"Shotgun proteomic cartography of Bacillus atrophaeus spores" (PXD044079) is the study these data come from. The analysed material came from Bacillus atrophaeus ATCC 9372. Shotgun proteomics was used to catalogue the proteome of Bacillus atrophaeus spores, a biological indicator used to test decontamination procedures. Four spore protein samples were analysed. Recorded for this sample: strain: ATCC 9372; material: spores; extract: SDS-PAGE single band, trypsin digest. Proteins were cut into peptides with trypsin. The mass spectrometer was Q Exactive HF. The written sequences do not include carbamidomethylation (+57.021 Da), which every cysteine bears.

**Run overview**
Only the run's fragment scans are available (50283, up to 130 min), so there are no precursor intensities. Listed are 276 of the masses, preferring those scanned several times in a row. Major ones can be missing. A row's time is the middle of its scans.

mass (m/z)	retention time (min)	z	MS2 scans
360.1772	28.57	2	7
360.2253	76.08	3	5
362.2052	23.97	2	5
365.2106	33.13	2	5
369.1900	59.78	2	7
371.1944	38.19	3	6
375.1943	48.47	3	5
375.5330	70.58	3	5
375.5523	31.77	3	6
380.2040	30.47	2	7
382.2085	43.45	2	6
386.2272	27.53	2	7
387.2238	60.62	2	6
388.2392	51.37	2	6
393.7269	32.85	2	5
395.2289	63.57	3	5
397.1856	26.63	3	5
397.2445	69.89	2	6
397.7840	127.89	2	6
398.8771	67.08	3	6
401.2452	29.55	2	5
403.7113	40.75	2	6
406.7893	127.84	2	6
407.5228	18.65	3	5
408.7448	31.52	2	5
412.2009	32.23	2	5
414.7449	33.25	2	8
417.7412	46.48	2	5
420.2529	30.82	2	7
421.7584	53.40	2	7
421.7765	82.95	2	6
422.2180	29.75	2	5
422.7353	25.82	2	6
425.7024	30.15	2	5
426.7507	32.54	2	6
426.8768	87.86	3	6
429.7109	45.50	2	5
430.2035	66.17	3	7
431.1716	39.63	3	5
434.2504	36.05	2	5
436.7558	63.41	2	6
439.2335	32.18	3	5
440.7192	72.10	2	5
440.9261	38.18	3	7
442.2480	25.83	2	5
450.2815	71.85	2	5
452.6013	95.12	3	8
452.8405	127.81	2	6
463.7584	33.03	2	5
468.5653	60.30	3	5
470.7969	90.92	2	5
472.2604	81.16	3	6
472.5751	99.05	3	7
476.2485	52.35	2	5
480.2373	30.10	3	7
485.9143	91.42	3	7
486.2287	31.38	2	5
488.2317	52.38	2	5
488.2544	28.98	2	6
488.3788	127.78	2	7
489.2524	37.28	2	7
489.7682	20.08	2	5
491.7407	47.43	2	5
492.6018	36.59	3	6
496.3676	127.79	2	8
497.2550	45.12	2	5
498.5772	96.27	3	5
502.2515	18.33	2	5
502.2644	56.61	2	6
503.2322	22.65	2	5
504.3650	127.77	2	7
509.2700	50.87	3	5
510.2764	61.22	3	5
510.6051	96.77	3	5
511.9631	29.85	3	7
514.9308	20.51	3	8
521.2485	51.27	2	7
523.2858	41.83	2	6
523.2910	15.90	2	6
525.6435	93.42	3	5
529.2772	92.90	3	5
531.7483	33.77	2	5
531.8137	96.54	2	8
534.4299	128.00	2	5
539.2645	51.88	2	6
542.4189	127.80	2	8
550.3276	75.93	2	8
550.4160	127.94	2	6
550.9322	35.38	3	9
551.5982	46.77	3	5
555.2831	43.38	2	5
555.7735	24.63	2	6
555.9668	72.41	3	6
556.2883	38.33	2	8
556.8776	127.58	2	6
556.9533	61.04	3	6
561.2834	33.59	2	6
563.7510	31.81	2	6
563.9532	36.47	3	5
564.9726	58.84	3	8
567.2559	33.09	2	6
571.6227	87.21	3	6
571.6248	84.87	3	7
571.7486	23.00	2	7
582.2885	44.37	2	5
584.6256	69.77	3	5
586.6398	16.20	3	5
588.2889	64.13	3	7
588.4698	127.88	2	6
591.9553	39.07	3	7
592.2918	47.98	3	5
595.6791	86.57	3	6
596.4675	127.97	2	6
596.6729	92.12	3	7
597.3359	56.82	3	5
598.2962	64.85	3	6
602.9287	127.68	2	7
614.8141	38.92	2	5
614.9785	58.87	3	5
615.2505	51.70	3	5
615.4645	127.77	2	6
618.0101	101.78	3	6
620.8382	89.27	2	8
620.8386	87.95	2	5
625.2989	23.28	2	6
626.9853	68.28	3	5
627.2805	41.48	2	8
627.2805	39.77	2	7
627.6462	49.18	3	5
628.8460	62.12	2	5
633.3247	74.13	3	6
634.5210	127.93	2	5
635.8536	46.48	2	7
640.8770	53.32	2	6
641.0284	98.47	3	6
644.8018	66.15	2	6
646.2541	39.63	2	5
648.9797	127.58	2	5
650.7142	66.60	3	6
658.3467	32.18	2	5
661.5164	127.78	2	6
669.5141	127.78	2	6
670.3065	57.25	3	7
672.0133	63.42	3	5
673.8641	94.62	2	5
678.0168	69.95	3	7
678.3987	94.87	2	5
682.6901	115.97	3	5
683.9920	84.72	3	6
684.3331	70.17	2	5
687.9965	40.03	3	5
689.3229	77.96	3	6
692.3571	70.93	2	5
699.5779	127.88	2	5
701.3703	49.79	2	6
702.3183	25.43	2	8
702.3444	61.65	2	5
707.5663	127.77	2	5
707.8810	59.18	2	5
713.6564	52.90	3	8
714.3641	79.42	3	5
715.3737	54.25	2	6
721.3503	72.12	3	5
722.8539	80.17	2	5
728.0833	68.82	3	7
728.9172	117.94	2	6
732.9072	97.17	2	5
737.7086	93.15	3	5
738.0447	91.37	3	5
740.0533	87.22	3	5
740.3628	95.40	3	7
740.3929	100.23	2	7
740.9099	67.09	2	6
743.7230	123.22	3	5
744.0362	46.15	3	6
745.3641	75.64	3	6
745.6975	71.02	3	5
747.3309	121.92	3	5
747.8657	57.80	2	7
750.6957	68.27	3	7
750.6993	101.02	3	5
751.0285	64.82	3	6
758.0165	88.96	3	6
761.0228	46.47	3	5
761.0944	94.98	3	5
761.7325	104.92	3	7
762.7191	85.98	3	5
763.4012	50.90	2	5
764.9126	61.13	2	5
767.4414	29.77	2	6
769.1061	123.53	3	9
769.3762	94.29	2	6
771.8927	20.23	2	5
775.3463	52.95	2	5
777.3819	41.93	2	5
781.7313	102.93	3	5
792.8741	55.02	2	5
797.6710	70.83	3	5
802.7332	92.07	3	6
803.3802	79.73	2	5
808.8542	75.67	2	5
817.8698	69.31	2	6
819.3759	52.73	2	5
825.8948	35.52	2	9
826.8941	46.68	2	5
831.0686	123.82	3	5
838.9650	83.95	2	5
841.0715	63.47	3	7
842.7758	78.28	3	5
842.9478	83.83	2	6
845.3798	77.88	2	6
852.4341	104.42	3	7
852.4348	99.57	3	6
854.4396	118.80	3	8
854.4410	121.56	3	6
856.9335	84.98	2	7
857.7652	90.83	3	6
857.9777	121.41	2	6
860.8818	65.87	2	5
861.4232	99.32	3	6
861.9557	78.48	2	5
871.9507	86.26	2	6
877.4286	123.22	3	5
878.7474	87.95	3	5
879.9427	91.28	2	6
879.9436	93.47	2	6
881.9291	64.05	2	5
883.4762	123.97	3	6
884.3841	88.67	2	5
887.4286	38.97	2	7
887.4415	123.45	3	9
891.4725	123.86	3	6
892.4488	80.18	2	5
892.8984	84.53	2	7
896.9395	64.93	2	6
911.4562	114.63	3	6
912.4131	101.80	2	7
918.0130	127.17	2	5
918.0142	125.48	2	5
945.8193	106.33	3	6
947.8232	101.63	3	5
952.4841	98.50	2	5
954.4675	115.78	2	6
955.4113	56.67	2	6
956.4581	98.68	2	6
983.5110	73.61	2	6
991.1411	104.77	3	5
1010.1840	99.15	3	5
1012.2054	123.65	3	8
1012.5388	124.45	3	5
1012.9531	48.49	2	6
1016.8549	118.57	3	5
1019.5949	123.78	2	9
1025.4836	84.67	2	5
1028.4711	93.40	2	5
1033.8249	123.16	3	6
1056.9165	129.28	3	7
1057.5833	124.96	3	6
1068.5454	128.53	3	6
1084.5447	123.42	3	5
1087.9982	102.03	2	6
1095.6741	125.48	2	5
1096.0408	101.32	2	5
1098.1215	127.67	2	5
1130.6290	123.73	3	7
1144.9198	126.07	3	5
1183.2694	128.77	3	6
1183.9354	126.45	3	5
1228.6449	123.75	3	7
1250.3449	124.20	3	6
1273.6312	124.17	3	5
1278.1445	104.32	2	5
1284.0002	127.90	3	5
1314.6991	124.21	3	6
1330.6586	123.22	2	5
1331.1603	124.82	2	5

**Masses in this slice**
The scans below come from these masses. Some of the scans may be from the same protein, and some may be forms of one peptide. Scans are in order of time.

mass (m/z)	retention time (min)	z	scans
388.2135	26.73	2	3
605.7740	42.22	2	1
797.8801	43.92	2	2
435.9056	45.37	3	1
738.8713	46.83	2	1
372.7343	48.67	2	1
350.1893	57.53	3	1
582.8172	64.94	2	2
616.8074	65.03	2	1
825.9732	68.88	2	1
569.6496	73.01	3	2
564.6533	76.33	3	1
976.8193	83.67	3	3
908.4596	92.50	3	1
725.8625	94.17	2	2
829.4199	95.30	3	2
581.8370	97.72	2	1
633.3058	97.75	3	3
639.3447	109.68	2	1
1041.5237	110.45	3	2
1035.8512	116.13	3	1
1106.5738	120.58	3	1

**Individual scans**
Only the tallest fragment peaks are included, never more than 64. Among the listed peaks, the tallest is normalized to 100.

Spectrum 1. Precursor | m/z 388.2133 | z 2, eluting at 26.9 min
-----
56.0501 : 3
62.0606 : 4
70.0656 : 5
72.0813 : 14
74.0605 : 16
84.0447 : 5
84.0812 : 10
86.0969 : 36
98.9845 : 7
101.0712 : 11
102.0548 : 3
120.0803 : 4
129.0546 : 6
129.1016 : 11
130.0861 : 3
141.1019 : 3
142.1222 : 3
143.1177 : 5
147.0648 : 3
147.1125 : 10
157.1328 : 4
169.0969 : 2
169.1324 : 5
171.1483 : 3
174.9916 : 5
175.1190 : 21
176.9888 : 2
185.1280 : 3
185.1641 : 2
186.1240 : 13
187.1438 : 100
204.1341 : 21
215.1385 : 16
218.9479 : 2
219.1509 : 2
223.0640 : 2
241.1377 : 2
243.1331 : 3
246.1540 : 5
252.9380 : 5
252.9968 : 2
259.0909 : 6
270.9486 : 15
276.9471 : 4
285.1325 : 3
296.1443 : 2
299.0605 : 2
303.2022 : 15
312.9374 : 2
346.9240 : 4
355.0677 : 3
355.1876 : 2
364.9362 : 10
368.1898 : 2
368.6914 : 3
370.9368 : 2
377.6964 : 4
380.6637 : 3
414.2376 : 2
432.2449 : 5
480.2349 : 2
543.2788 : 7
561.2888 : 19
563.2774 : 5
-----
Candidate: TLEEVGK [99%]
Protein: RNA polymerase sigma factor SigA (sigA, A0ABM5LZD1)
Fragment annotation:
ion	m/z
imm. V	72.0813
a1+	74.0605
imm. E-H2O	84.0447
imm. K-NH3	84.0812
imm. L/I	86.0969
imm. E	102.0548
y1-H2O+	129.1016
y1-NH3+	130.0861
y1+	147.1125
y2-H2O+	186.1240
a2+	187.1438
y2+	204.1341
b2+	215.1385
int(LE)	243.1331
int(EE)	259.0909
y3+	303.2022
y4-H2O+	414.2376
y4+	432.2449
y5-H2O+	543.2788
y5+	561.2888

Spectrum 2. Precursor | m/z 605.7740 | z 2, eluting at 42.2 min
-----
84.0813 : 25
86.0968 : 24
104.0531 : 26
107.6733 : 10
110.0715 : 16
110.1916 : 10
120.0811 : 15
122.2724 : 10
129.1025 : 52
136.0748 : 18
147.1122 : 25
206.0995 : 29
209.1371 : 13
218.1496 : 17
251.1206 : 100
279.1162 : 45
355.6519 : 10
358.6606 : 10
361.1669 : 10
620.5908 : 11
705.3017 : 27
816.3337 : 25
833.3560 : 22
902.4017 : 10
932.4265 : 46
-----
Candidate: MFVQNEEDAK [99%]
Protein: Beta-lactamase (BATR1942_00315, A0ABM5LT42)
Fragment annotation:
ion	m/z
imm. K-NH3	84.0813
imm. M	104.0531
imm. F	120.0811
y1-H2O+	129.1025
y1+	147.1122
y2+	218.1496
a2+	251.1206
b2+	279.1162
y6+	705.3017
y7-NH3+	816.3337
y7+	833.3560
y8+	932.4265

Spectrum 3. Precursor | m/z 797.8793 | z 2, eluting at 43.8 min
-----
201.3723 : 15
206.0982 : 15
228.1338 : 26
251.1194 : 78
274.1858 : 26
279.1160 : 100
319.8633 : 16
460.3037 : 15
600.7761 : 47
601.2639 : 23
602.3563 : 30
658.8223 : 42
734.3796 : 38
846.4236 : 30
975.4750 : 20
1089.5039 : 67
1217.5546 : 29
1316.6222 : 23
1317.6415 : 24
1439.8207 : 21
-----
Relative to scan 2, the neutral mass is about 384.21 Da heavier. Recurring here: scan 2's b2+. Shifted by that mass: scan 2's y2+ to 602.3563 (y5+ here), y6+ to 1089.5039 (y9+ here), y7+ to 1217.5546 (y10+ here), y8+ to 1316.6222 (y11+ here).
Candidate: MFVQNEEDAKEVR [99%]
Protein: Beta-lactamase (BATR1942_00315, A0ABM5LT42)
Fragment annotation:
ion	m/z
int(VQ)	228.1338
a2+	251.1194
y2+	274.1858
b2+	279.1160
y10-NH3++	600.7761
y5+	602.3563
y11++	658.8223
y7+	846.4236
y8+	975.4750
y9+	1089.5039
y10+	1217.5546
y11+	1316.6222

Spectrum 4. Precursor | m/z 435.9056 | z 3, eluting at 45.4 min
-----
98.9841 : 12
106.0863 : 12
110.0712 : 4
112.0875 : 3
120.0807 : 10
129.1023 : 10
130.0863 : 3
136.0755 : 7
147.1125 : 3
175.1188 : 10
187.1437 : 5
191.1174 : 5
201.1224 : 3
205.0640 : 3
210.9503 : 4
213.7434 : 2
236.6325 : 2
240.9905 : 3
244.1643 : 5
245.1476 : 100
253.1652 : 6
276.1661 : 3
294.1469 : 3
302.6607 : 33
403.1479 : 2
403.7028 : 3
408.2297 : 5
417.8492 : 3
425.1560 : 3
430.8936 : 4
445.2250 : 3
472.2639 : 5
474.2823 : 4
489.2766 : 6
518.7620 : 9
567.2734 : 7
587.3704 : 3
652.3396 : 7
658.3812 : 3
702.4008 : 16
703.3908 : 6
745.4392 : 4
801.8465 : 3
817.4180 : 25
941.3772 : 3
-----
Candidate: LRFGLDDGRTR [99%]
Protein: RNA polymerase sigma factor SigA (sigA, A0ABM5LZD1)
Fragment annotation:
ion	m/z
imm. R-NH3	112.0875
imm. F	120.0807
y1+	175.1188
y4-NH3++	236.6325
y4++	245.1476
b2-NH3+	253.1652
y2+	276.1661
y5-NH3++	294.1469
y5++	302.6607
y8++	445.2250
y4-NH3+	472.2639
b4+	474.2823
y9++	518.7620
b5+	587.3704
b7+	817.4180

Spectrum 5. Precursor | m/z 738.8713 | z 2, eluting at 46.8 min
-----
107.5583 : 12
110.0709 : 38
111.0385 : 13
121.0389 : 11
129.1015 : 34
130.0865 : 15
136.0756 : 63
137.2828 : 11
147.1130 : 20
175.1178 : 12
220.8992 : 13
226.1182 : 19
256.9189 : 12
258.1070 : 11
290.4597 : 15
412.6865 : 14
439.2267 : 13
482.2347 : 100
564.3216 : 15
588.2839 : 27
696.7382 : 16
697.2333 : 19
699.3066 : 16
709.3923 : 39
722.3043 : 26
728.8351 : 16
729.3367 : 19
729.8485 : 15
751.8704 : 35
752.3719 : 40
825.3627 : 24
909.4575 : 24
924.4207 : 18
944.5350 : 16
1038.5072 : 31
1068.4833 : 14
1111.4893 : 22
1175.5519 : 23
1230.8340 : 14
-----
Candidate: TSIHEDTNIGYVK [90%]
Protein: Catechol-2,3-dioxygenase subunit (BATR1942_01735, A0ABM5LTY2)
Fragment annotation:
ion	m/z
imm. H	110.0709
y1-H2O+	129.1015
y1-NH3+	130.0865
imm. Y	136.0756
y1+	147.1130
b4+	439.2267
y10++	588.2839
precursor-H2O++	729.8485
y8+	909.4575
y9+	1038.5072
b10+	1068.4833
y10+	1175.5519

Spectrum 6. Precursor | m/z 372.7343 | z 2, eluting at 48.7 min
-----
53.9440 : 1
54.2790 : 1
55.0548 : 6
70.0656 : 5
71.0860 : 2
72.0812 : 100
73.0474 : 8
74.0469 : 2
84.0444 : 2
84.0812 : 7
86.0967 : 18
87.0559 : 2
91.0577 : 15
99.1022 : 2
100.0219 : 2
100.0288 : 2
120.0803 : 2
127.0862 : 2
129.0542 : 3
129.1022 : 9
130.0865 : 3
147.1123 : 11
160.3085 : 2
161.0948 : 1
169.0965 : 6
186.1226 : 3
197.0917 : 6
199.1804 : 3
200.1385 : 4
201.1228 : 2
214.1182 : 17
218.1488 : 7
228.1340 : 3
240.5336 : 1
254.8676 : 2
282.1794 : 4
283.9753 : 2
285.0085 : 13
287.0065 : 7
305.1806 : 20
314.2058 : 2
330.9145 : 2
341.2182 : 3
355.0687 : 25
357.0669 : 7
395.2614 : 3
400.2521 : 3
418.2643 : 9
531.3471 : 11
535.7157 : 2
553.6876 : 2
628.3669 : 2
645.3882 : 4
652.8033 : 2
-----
Candidate: VNLLSAK [99%]
Protein: RNA polymerase sigma factor SigA (sigA, A0ABM5LZD1)
Fragment annotation:
ion	m/z
imm. V	72.0812
imm. K-NH3	84.0812
imm. L/I	86.0967
imm. N	87.0559
y1-H2O+	129.1022
y1-NH3+	130.0865
y1+	147.1123
a2+	186.1226
b2-NH3+	197.0917
y2-H2O+	200.1385
y2-NH3+	201.1228
b2+	214.1182
y2+	218.1488
int(NL)	228.1340
y3+	305.1806
int(LLS)	314.2058
int(NLL)	341.2182
y4-H2O+	400.2521
y4+	418.2643
y5+	531.3471
y6-NH3+	628.3669
y6+	645.3882

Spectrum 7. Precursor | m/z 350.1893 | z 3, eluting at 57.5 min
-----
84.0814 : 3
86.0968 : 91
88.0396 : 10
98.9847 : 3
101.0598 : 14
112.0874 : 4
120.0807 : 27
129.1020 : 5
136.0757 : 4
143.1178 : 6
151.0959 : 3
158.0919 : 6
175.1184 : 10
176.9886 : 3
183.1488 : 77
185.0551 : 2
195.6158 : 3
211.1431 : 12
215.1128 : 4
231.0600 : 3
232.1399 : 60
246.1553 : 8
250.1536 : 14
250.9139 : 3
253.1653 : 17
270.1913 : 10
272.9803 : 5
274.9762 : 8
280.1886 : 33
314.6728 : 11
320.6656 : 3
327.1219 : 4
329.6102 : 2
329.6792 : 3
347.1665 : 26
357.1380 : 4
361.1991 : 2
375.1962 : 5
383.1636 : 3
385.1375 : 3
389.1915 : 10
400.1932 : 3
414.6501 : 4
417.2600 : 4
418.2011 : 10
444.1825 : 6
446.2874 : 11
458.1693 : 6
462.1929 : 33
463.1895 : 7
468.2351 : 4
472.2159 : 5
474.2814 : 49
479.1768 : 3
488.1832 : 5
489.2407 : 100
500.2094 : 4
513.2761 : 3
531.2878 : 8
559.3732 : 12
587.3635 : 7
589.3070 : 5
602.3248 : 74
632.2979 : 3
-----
Relative to scan 4, this peptide measures about 257.15 Da lighter. Shared peaks include scan 4's b4+, b5+ and y1+.
Candidate: LRFGLDDGR [99%]
Protein: RNA polymerase sigma factor SigA (sigA, A0ABM5LZD1)
Fragment annotation:
ion	m/z
imm. L/I	86.0968
imm. D	88.0396
imm. R-NH3	112.0874
imm. F	120.0807
y1-NH3+	158.0919
y1+	175.1184
y2-NH3+	215.1128
int(DD)	231.0600
y2+	232.1399
b2-NH3+	253.1653
b2+	270.1913
y3+	347.1665
int(RFG)	361.1991
b3+	417.2600
y4-H2O+	444.1825
a4+	446.2874
y4+	462.1929
y8++	468.2351
b4+	474.2814
a5+	559.3732
b5+	587.3635
y6+	632.2979

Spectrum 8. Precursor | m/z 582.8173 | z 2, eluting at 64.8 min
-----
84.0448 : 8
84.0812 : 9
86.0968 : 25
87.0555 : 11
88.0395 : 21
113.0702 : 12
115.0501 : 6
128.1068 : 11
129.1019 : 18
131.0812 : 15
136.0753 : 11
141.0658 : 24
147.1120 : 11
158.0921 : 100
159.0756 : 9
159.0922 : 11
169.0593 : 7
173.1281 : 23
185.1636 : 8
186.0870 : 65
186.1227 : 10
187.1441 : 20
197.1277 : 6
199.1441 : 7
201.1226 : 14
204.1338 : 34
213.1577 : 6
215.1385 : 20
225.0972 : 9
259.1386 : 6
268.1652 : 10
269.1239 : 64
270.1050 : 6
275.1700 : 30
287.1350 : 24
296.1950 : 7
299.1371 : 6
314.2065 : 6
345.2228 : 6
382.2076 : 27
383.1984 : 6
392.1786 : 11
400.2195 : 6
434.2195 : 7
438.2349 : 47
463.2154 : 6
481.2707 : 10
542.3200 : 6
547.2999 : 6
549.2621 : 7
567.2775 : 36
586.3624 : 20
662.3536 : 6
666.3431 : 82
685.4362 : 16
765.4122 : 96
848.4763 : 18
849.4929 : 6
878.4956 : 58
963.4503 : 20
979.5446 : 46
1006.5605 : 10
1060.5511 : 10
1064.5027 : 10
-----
Candidate: NATLVVEYAGK [99%]
Protein: Beta-lactamase (BATR1942_00315, A0ABM5LT42)
Fragment annotation:
ion	m/z
imm. E-H2O	84.0448
imm. K-NH3	84.0812
imm. L/I	86.0968
a1+	87.0555
y1-H2O+	129.1019
imm. Y	136.0753
y1+	147.1120
a2+	158.0921
b2-NH3+	169.0593
int(LV-CO)	185.1636
b2+	186.0870
y2-H2O+	186.1227
int(TL-CO)	187.1441
int(TL-H2O)	197.1277
int(VV)	199.1441
y2+	204.1338
int(LV)	213.1577
int(TL)	215.1385
a3+	259.1386
b3-H2O+	269.1239
b3-NH3+	270.1050
y3+	275.1700
b3+	287.1350
int(TLV-H2O)	296.1950
int(TLV)	314.2065
b4-H2O+	382.2076
int(VEY)	392.1786
b4+	400.2195
y4+	438.2349
int(VEYA)	463.2154
b5-H2O+	481.2707
y5-H2O+	549.2621
y5+	567.2775
y6+	666.3431
y7+	765.4122
y8+	878.4956
y9+	979.5446

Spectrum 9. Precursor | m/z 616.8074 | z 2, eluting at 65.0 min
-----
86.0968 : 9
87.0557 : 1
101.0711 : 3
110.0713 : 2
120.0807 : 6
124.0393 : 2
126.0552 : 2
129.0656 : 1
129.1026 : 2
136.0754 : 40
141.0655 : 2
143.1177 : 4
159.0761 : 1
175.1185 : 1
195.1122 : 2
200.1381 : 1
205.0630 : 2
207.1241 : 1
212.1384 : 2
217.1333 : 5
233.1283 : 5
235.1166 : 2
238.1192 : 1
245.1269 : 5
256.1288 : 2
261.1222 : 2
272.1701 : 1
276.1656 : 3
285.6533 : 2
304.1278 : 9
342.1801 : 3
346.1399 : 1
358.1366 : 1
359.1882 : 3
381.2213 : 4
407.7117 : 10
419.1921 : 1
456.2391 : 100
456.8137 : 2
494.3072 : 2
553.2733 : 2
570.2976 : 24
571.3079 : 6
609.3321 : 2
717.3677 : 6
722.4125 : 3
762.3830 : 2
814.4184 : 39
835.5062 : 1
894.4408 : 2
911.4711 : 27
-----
Candidate: GTYPPFPNSPR [99%]
Protein: Beta-lactamase (BATR1942_00315, A0ABM5LT42)
Fragment annotation:
ion	m/z
imm. N	87.0557
imm. F	120.0807
imm. Y	136.0754
b2-H2O+	141.0655
b2+	159.0761
y1+	175.1185
int(PP)	195.1122
int(PF-CO)	217.1333
int(YP-CO)	233.1283
int(PF)	245.1269
int(YP)	261.1222
y2+	272.1701
y5++	285.6533
b3-H2O+	304.1278
y3-NH3+	342.1801
y6++	359.1882
y7++	407.7117
b4+	419.1921
y8++	456.2391
y5-NH3+	553.2733
y5+	570.2976
y6+	717.3677
y7+	814.4184
y8-NH3+	894.4408
y8+	911.4711

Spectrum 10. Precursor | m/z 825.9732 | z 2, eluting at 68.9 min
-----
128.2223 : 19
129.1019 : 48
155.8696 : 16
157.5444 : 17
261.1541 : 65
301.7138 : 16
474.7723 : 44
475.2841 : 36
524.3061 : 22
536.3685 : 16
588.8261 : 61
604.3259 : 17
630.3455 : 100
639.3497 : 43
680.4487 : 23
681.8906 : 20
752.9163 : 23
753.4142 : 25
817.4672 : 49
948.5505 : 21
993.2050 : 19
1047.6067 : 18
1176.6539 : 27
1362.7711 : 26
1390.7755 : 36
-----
Candidate: TIRIPVHMVETINK [99%]
Protein: RNA polymerase sigma factor SigA (sigA, A0ABM5LZD1)
Fragment annotation:
ion	m/z
y1-H2O+	129.1019
y2+	261.1541
b8++	474.7723
y4+	475.2841
b9++	524.3061
b10++	588.8261
y5+	604.3259
b11-H2O++	630.3455
b11++	639.3497
b6+	680.4487
b13++	752.9163
b13++ 13C	753.4142
b9+	1047.6067
b10+	1176.6539
b12+	1390.7755

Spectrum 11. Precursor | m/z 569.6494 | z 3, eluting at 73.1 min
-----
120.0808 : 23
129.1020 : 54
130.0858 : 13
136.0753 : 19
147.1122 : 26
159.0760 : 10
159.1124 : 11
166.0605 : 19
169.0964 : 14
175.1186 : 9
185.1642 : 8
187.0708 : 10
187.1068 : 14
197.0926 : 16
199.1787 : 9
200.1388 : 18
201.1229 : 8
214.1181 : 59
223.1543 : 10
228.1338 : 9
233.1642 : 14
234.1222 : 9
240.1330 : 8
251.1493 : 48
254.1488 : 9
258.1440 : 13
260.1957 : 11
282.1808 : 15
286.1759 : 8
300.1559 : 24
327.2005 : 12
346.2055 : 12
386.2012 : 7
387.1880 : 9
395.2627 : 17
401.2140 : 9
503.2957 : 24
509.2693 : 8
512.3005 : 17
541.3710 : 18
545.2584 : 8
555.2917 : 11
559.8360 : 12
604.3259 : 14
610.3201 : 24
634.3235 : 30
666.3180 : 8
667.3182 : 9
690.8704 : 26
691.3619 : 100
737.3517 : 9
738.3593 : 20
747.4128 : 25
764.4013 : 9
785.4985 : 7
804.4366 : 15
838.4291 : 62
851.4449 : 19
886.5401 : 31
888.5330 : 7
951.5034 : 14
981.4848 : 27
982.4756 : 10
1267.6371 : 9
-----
Against scan 6, the neutral mass is about 962.47 Da heavier. Recurring here: that scan's b2+ and y1+. Moved by the same mass: scan 6's y3+ to 1267.6371 (y11+ here).
Candidate: VNLLSAKEEITYAQK [99%]
Protein: RNA polymerase sigma factor SigA (sigA, A0ABM5LZD1)
Fragment annotation:
ion	m/z
y1-H2O+	129.1020
y1-NH3+	130.0858
imm. Y	136.0753
y1+	147.1122
b2-NH3+	197.0926
b2+	214.1181
y2-NH3+	258.1440
b3+	327.2005
y3+	346.2055
int(KEE)	387.1880
y4+	509.2693
y9++	555.2917
y5+	610.3201
y11++	634.3235
y12++	690.8704
y13++	747.4128
y14++	804.4366
y8+	981.4848
y11+	1267.6371

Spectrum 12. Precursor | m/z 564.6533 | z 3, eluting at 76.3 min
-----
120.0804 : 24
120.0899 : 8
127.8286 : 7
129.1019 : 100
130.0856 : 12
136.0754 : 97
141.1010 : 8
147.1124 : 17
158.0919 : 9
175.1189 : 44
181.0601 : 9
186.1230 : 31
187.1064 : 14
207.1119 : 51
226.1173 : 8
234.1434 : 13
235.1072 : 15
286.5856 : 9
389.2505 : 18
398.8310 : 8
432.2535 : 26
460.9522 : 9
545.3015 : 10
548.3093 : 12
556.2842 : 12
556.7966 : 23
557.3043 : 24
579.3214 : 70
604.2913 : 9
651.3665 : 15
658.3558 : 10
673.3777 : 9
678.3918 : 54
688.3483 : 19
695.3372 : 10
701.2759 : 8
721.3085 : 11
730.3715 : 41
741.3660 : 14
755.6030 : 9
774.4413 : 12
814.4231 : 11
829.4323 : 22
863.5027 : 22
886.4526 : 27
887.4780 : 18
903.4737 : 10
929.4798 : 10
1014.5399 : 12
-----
Candidate: TRTLEEVGKVFGVTR [99%]
Protein: RNA polymerase sigma factor SigA (sigA, A0ABM5LZD1)
Fragment annotation:
ion	m/z
imm. F	120.0804
y1-NH3+	158.0919
y1+	175.1189
y4+	432.2535
b10-H2O++	548.3093
b10++	557.3043
y5+	579.3214
y12-H2O++	658.3558
y6+	678.3918
b6+	730.3715
b7+	829.4323
y8+	863.5027
b8+	886.4526
b9+	1014.5399

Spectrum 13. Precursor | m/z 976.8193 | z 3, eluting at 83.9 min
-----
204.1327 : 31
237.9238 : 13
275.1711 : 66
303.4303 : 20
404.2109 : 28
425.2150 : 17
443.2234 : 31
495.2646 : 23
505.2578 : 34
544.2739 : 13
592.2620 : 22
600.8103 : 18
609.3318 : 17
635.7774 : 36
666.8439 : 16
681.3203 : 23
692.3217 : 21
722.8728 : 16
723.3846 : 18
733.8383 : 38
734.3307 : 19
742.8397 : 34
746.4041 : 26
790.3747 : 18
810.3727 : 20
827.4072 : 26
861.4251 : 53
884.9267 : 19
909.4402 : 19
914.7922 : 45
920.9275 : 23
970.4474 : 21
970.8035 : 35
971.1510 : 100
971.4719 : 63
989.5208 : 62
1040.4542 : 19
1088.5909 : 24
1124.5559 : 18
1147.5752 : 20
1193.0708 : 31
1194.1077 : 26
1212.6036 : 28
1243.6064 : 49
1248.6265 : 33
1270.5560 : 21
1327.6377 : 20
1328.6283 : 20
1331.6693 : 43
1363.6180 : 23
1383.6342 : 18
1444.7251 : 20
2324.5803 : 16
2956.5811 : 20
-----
Candidate: ADKQTHETETELTIDQVKDQLTEAGK [99%]
Protein: RNA polymerase sigma factor SigA (sigA, A0ABM5LZD1)
Fragment annotation:
ion	m/z
y2+	204.1327
y3+	275.1711
y4+	404.2109
b4-H2O+	425.2150
b4+	443.2234
y9++	495.2646
y5+	505.2578
b5+	544.2739
b11++	635.7774
b6+	681.3203
b12++	692.3217
y13++	722.8728
b13-H2O++	733.8383
b13-NH3++	734.3307
b13++	742.8397
y7+	746.4041
b14-H2O++	790.3747
b7+	810.3727
y8+	861.4251
y24+++	914.7922
b16++	920.9275
b17++	970.4474
precursor-H2O+++	970.8035
precursor-NH3+++	971.1510
y9+	989.5208
b9+	1040.4542
y10+	1088.5909
y20++	1124.5559
y21++	1193.0708
b21++	1212.6036
y22++	1243.6064
b11+	1270.5560
b23++	1327.6377
y12+	1331.6693
b12+	1383.6342

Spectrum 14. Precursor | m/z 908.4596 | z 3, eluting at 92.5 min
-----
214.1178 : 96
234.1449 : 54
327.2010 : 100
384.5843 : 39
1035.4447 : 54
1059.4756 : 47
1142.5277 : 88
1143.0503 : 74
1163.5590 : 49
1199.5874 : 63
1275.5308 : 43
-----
Against scan 11, this peptide measures about 1016.43 Da heavier. The peaks in common include scan 11's b2+ and b3+. Moved by the same mass, divided by the ion's charge: scan 11's y1+ to 1163.5590 (y10+ here), y11++ to 1142.5277 (y20++ here).
Candidate: VNLLSAKEEITYAQKIEEGDEESK [90%]
Protein: RNA polymerase sigma factor SigA (sigA, A0ABM5LZD1)
Fragment annotation:
ion	m/z
b2+	214.1178
y2+	234.1449
b3+	327.2010
y9+	1035.4447
y20++	1142.5277
y10+	1163.5590

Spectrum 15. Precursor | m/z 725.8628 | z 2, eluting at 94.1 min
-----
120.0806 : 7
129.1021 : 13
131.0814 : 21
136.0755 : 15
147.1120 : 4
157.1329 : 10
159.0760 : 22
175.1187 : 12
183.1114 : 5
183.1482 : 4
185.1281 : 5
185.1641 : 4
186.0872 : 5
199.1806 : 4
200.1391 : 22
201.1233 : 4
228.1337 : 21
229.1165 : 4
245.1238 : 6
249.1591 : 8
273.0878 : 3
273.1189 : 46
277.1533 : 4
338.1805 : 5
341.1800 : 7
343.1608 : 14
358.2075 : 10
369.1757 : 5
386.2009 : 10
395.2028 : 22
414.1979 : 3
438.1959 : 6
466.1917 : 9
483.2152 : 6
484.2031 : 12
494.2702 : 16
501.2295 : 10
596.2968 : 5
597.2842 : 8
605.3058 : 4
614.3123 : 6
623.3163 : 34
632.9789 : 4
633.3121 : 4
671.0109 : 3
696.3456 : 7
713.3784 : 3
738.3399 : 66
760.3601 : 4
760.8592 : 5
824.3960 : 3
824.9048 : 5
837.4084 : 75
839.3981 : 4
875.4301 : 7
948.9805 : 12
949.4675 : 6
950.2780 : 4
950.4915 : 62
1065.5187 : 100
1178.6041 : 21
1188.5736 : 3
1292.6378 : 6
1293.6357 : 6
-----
Candidate: SANLDLVDEVGYR [99%]
Protein: Cytochrome c synthesis protein (BATR1942_09445, A0ABM5LYQ5)
Fragment annotation:
ion	m/z
a2+	131.0814
imm. Y	136.0755
b2+	159.0760
y1+	175.1187
int(AN)	186.0872
int(NL-CO)	200.1391
int(LD-CO)	201.1233
int(NL)	228.1337
int(LD)	229.1165
a3+	245.1238
b3+	273.1189
y2+	338.1805
int(NLD)	343.1608
a4+	358.2075
b4-NH3+	369.1757
b4+	386.2009
y3+	395.2028
int(ANLD)	414.1979
b5-H2O+	483.2152
b5-NH3+	484.2031
y4+	494.2702
b5+	501.2295
b6-H2O+	596.2968
b6-NH3+	597.2842
y5-H2O+	605.3058
b6+	614.3123
y5+	623.3163
b7+	713.3784
y6+	738.3399
y7+	837.4084
y8+	950.4915
y9+	1065.5187
y10+	1178.6041
y11+	1292.6378
y11+ 13C	1293.6357

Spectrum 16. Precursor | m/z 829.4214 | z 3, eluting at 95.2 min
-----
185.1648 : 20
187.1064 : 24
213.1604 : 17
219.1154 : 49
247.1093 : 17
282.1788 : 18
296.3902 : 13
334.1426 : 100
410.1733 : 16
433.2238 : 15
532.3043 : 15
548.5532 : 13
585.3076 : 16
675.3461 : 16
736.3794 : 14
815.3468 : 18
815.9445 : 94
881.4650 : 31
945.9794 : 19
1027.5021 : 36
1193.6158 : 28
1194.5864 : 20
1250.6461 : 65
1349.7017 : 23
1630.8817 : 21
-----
Candidate: SVM[+15.9949]VYEMPALVGPHQGELVTNAK [90%]
Protein: Cytochrome c synthesis protein (BATR1942_09445, A0ABM5LYQ5)
Fragment annotation:
ion	m/z
int(LV-CO)	185.1648
b2+	187.1064
int(LV)	213.1604
int(VM[+15.9949]-CO)	219.1154
int(VM[+15.9949])	247.1093
int(PAL)	282.1788
b3+	334.1426
int(M[+15.9949]VY)	410.1733
y5+	532.3043
y13++	675.3461
y16++	815.9445
y17++	881.4650
y18++	945.9794
b19++	1027.5021
y11+	1193.6158
y12+	1250.6461
y13+	1349.7017
y16+	1630.8817

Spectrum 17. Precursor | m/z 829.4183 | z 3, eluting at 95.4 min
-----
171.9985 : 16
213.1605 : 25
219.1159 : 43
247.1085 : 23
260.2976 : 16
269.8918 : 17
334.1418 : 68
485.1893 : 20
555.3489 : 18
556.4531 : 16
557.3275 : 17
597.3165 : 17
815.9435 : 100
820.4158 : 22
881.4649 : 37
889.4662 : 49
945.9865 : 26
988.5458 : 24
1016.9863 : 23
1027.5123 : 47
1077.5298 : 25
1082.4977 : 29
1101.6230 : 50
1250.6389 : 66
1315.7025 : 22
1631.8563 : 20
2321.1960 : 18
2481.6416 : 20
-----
Same precursor as scan 16 and at about the same time. Shared peaks include scan 16's b3+, b19++, y12+, y16++, y17++ and y18++.
Candidate: SVM[+15.9949]VYEMPALVGPHQGELVTNAK [90%]
Protein: Cytochrome c synthesis protein (BATR1942_09445, A0ABM5LYQ5)
Fragment annotation:
ion	m/z
int(LV)	213.1605
int(VM[+15.9949]-CO)	219.1159
int(VM[+15.9949])	247.1085
b3+	334.1418
y11++	597.3165
y16++	815.9435
y17++	881.4649
y18++	945.9865
b19++	1027.5123
y12+	1250.6389

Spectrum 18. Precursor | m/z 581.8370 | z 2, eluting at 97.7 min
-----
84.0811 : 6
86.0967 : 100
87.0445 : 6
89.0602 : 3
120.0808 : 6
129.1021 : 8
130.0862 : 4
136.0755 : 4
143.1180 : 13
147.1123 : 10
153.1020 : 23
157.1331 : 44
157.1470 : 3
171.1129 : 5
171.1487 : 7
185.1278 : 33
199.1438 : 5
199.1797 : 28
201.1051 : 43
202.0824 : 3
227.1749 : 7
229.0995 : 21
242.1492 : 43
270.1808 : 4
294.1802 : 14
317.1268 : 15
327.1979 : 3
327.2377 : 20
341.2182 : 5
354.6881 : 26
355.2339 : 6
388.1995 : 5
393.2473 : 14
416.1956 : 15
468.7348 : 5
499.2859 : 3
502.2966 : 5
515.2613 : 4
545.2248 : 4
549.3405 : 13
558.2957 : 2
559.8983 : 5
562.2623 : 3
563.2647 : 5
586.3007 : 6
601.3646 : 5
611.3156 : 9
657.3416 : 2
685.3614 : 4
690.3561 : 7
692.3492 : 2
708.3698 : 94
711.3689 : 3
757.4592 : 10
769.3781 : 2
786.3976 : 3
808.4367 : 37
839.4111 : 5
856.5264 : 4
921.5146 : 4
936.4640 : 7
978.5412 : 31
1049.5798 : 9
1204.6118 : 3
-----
Candidate: LAGLVCGVVFK [99%]
Protein: Beta-lactamase (BATR1942_00315, A0ABM5LT42)
Fragment annotation:
ion	m/z
imm. K-NH3	84.0811
imm. L/I	86.0967
imm. F	120.0808
y1-H2O+	129.1021
y1-NH3+	130.0862
int(GL-CO)	143.1180
y1+	147.1123
a2+	157.1331
int(GL)	171.1129
b2+	185.1278
b3+	242.1492
int(GLV)	270.1808
y2+	294.1802
int(VCG)	317.1268
a4+	327.2377
int(AGLV)	341.2182
b4+	355.2339
y3+	393.2473
int(VCGV)	416.1956
y5+	549.3405
y7+	808.4367
y8+	921.5146
y9+	978.5412
y10+	1049.5798
Likely interfering peptide: VVSNVSEAVVGVVNIQK (3+), giving b2+ 199.1438, b5+ 499.2859, y4+ 502.2966, y5+ 601.3646, y7+ 757.4592, b8+ 786.3976, y8+ 856.5264

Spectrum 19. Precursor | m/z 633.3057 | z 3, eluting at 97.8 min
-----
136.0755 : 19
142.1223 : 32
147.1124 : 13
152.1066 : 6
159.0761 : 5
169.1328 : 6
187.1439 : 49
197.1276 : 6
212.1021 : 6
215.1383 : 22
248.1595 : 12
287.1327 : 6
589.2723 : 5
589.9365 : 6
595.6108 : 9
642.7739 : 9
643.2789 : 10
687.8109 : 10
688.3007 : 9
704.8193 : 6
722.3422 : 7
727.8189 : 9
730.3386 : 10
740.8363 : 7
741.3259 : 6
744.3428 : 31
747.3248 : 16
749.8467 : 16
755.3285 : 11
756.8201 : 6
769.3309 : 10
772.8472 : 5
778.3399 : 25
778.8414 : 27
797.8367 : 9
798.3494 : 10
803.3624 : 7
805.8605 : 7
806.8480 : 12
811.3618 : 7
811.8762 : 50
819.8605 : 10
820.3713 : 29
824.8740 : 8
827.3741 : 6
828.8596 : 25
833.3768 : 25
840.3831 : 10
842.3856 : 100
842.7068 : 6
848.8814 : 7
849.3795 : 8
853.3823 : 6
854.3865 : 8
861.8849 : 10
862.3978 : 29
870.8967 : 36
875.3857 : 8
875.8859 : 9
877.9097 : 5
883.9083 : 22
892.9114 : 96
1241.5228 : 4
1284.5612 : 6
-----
Candidate: not identified

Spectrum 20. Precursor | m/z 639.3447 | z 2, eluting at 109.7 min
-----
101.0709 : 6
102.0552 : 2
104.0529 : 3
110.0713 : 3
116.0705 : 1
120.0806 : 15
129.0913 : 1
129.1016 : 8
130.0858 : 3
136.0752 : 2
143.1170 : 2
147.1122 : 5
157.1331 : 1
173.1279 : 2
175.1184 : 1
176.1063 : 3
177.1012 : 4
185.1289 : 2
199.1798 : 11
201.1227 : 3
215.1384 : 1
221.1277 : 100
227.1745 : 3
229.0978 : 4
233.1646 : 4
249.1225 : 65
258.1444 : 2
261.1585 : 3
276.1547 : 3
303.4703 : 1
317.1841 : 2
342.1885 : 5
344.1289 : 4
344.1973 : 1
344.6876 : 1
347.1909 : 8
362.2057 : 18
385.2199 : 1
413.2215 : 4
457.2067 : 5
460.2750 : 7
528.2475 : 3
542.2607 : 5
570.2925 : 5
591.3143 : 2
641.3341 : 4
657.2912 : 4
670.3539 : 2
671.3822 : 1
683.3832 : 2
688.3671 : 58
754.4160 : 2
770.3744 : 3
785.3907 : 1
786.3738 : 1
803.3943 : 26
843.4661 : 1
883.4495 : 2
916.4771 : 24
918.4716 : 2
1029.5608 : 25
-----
Candidate: TFLIDPMLAEK [99%]
Protein: Beta-lactamase (BATR1942_00315, A0ABM5LT42)
Fragment annotation:
ion	m/z
imm. E	102.0552
imm. M	104.0529
imm. F	120.0806
y1-H2O+	129.1016
y1-NH3+	130.0858
y1+	147.1122
int(LA-CO)	157.1331
int(LA)	185.1289
int(LI-CO)	199.1798
a2+	221.1277
int(LI)	227.1745
int(PM)	229.0978
int(FL-CO)	233.1646
b2+	249.1225
y2-H2O+	258.1444
int(FL)	261.1585
y2+	276.1547
int(DPM)	344.1289
b3-H2O+	344.1973
y6++	344.6876
y3+	347.1909
b3+	362.2057
int(PMLA)	413.2215
int(IDPM)	457.2067
y4+	460.2750
int(PMLAE)	542.2607
y5+	591.3143
y6-H2O+	670.3539
y6+	688.3671
y7-H2O+	785.3907
y7-NH3+	786.3738
y7+	803.3943
y8+	916.4771
y9+	1029.5608

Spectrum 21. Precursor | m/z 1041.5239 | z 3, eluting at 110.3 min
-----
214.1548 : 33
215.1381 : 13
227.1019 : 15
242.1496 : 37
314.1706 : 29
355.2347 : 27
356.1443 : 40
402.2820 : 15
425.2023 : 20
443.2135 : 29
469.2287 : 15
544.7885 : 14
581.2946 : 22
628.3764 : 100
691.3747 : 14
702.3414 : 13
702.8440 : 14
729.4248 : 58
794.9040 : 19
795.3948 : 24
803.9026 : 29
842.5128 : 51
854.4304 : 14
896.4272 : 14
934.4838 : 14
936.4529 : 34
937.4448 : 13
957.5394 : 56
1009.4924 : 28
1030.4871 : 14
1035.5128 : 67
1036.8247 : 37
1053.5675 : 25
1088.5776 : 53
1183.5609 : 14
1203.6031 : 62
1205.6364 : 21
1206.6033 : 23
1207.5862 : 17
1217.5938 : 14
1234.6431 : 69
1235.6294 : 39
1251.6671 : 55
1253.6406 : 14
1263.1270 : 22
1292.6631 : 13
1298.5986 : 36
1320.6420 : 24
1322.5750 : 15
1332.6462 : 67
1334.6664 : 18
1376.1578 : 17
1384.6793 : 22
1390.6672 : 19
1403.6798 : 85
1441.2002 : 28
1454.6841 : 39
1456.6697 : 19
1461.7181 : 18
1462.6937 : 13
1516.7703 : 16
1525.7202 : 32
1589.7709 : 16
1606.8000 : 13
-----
Candidate: QLLQDLGREPTPEEIAEDMDLTPEKVR [99%]
Protein: RNA polymerase sigma factor SigA (sigA, A0ABM5LZD1)
Fragment annotation:
ion	m/z
a2+	214.1548
int(LT)	215.1381
int(EP)	227.1019
b2+	242.1496
int(EIA)	314.1706
b3+	355.2347
int(PEE)	356.1443
y3+	402.2820
int(EPTP)	425.2023
int(EEIA)	443.2135
int(PEEI)	469.2287
y9++	544.7885
b5-NH3+	581.2946
y5+	628.3764
y12++	702.3414
y12++ 13C	702.8440
y6+	729.4248
b14-H2O++	794.9040
b14-NH3++	795.3948
b14++	803.9026
y7+	842.5128
y16++	936.4529
y8+	957.5394
b18-NH3++	1009.4924
y18++	1035.5128
b9+	1053.5675
y9+	1088.5776
y10+	1203.6031
y21++	1206.6033
b11-NH3+	1234.6431
b11+	1251.6671
y22++	1263.1270
y23++	1320.6420
y11+	1332.6462
y24-NH3++	1376.1578
y24++	1384.6793
y12+	1403.6798
y25++	1441.2002
y13+	1516.7703
b14-NH3+	1589.7709
b14+	1606.8000

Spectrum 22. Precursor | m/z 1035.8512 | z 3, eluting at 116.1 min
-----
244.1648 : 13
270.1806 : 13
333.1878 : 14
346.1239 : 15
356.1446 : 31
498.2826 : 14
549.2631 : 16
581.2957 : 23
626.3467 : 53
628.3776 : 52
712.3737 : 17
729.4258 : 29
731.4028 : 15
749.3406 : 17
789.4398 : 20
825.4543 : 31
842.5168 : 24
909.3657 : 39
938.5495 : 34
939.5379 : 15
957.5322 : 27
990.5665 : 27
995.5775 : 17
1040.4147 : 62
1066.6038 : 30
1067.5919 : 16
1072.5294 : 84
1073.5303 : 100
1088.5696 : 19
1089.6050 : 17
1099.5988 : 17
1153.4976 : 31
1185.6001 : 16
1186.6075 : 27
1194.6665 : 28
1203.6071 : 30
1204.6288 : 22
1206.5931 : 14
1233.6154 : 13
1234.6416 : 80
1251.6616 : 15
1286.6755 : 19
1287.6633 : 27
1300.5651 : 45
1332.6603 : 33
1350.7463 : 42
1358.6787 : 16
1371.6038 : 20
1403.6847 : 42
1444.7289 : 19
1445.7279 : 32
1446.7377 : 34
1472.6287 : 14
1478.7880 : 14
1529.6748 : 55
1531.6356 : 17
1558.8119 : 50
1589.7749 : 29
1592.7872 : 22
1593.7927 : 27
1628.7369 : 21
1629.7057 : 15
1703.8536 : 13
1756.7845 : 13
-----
Compared with scan 21, this peptide measures about 17.02 Da lighter. Recurring here: scan 21's y6+, y7+, y8+, y9+, y10+, y11+, y12+ and y21++. Moved by the same mass: scan 21's b11+ to 1234.6416, b14+ to 1589.7749.
Candidate: [-17.0265]-QLLQDLGREPTPEEIAEDMDLTPEKVR [90%]
Protein: RNA polymerase sigma factor SigA (sigA, A0ABM5LZD1)
Fragment annotation:
ion	m/z
int(PEE)	356.1446
b5+	581.2957
y5+	628.3776
y6+	729.4258
y7+	842.5168
y8-H2O+	939.5379
y8+	957.5322
y9+	1088.5696
y10-H2O+	1185.6001
y10+	1203.6071
y21++	1206.5931
b11+	1234.6416
y11+	1332.6603
y12+	1403.6847
b14+	1589.7749
Likely interfering peptide: RGVQAAEILGAQGVQVGTAFLMCAESEASR (3+), giving y3+ 333.1878, y5+ 549.2631, b7+ 712.3737, y7+ 749.3406, b8+ 825.4543, y9+ 1040.4147, b11+ 1066.6038, y10+ 1153.4976, b12+ 1194.6665, y11+ 1300.5651, b14+ 1350.7463, y12+ 1371.6038, y14+ 1529.6748, y15+ 1628.7369

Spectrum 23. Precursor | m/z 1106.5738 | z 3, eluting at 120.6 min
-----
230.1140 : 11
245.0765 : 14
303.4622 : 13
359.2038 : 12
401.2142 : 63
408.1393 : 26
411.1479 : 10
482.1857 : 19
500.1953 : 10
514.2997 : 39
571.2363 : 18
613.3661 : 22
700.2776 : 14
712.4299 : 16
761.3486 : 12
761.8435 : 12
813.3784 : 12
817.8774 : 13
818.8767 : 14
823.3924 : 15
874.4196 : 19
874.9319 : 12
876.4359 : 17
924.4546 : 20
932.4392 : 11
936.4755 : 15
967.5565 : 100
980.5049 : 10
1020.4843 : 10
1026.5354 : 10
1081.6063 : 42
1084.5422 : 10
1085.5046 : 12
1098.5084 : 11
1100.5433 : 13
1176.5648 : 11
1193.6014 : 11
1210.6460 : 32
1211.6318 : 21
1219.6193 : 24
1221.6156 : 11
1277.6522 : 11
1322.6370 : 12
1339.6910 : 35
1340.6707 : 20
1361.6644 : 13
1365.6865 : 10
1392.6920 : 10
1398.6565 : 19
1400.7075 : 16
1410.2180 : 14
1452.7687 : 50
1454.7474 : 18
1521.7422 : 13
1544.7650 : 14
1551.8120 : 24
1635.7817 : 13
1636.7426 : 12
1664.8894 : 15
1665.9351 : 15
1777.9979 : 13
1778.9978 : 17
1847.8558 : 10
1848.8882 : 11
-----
Candidate: QTDTAAELTADGEHVLLVLEENPSAVVLPER via the M+1 peak [90%]
Protein: Catechol-2,3-dioxygenase subunit (BATR1942_01735, A0ABM5LTY2)
Fragment annotation:
ion	m/z
b2+	230.1140
y3+	401.2142
b5-NH3+	500.1953
y4+	514.2997
b6-NH3+	571.2363
y5+	613.3661
b7-NH3+	700.2776
y6+	712.4299
b15-H2O++	761.3486
b15-NH3++	761.8435
b8-NH3+	813.3784
b16-H2O++	817.8774
b17-H2O++	874.4196
b17-NH3++	874.9319
b18-NH3++	924.4546
y9+	967.5565
b19-H2O++	980.5049
y10+	1081.6063
precursor-NH3+++	1100.5433
y11-NH3+	1193.6014
y11+	1210.6460
y12-NH3+	1322.6370
y12+	1339.6910
y13+	1452.7687
y14+	1551.8120
b16-NH3+	1635.7817
y15+	1664.8894
y16+	1777.9979
y16+ 13C	1778.9978

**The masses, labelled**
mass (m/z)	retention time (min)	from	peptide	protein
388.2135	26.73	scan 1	TLEEVGK	sigA
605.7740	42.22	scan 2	MFVQNEEDAK	Beta-lactamase (A0ABM5LT42)
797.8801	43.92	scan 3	MFVQNEEDAKEVR	Beta-lactamase (A0ABM5LT42)
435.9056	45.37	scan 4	LRFGLDDGRTR	sigA
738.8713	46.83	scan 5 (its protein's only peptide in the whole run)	TSIHEDTNIGYVK	Catechol-2,3-dioxygenase subunit (A0ABM5LTY2) (rests on one peptide)
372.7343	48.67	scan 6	VNLLSAK	sigA
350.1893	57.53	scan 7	LRFGLDDGR	sigA
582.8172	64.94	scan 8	NATLVVEYAGK	Beta-lactamase (A0ABM5LT42)
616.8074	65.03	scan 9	GTYPPFPNSPR	Beta-lactamase (A0ABM5LT42)
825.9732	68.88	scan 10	TIRIPVHMVETINK	sigA
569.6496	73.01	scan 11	VNLLSAKEEITYAQK	sigA
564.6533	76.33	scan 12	TRTLEEVGKVFGVTR	sigA
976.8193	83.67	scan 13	ADKQTHETETELTIDQVKDQLTEAGK	sigA
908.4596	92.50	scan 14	VNLLSAKEEITYAQKIEEGDEESK	sigA
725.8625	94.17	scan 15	SANLDLVDEVGYR	Cytochrome c synthesis protein (A0ABM5LYQ5)
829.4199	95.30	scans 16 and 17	SVM[+15.9949]VYEMPALVGPHQGELVTNAK	Cytochrome c synthesis protein (A0ABM5LYQ5)
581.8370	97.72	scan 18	LAGLVCGVVFK	Beta-lactamase (A0ABM5LT42)
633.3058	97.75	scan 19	unknown	-
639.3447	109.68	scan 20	TFLIDPMLAEK	Beta-lactamase (A0ABM5LT42)
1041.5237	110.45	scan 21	QLLQDLGREPTPEEIAEDMDLTPEKVR	sigA
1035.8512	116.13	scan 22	[-17.0265]-QLLQDLGREPTPEEIAEDMDLTPEKVR	sigA
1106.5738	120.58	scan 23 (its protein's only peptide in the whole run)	QTDTAAELTADGEHVLLVLEENPSAVVLPER via the M+1 peak	Catechol-2,3-dioxygenase subunit (A0ABM5LTY2) (rests on one peptide)

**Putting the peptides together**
- Scans 1, 4, 6, 7, 10, 11, 12, 13, 14, 21 and 22: 10 peptides of RNA polymerase sigma factor SigA (sigA, A0ABM5LZD1). These scans cover residues 2-27, 114-137, 210-223, 230-256 and 322-345 of its 373 residues.
- Scans 2, 3, 8, 9, 18 and 20: 6 peptides of Beta-lactamase (BATR1942_00315, A0ABM5LT42). These scans cover residues 8-40, 88-100 and 136-146 of its 253 residues.
- Scans 5 and 23: 2 peptides of Catechol-2,3-dioxygenase subunit (BATR1942_01735, A0ABM5LTY2). These scans cover residues 2-14 and 38-68 of its 285 residues.
- Scans 15, 16 and 17: 2 peptides of Cytochrome c synthesis protein (BATR1942_09445, A0ABM5LYQ5). These scans cover residues 215-237 and 288-300 of its 391 residues.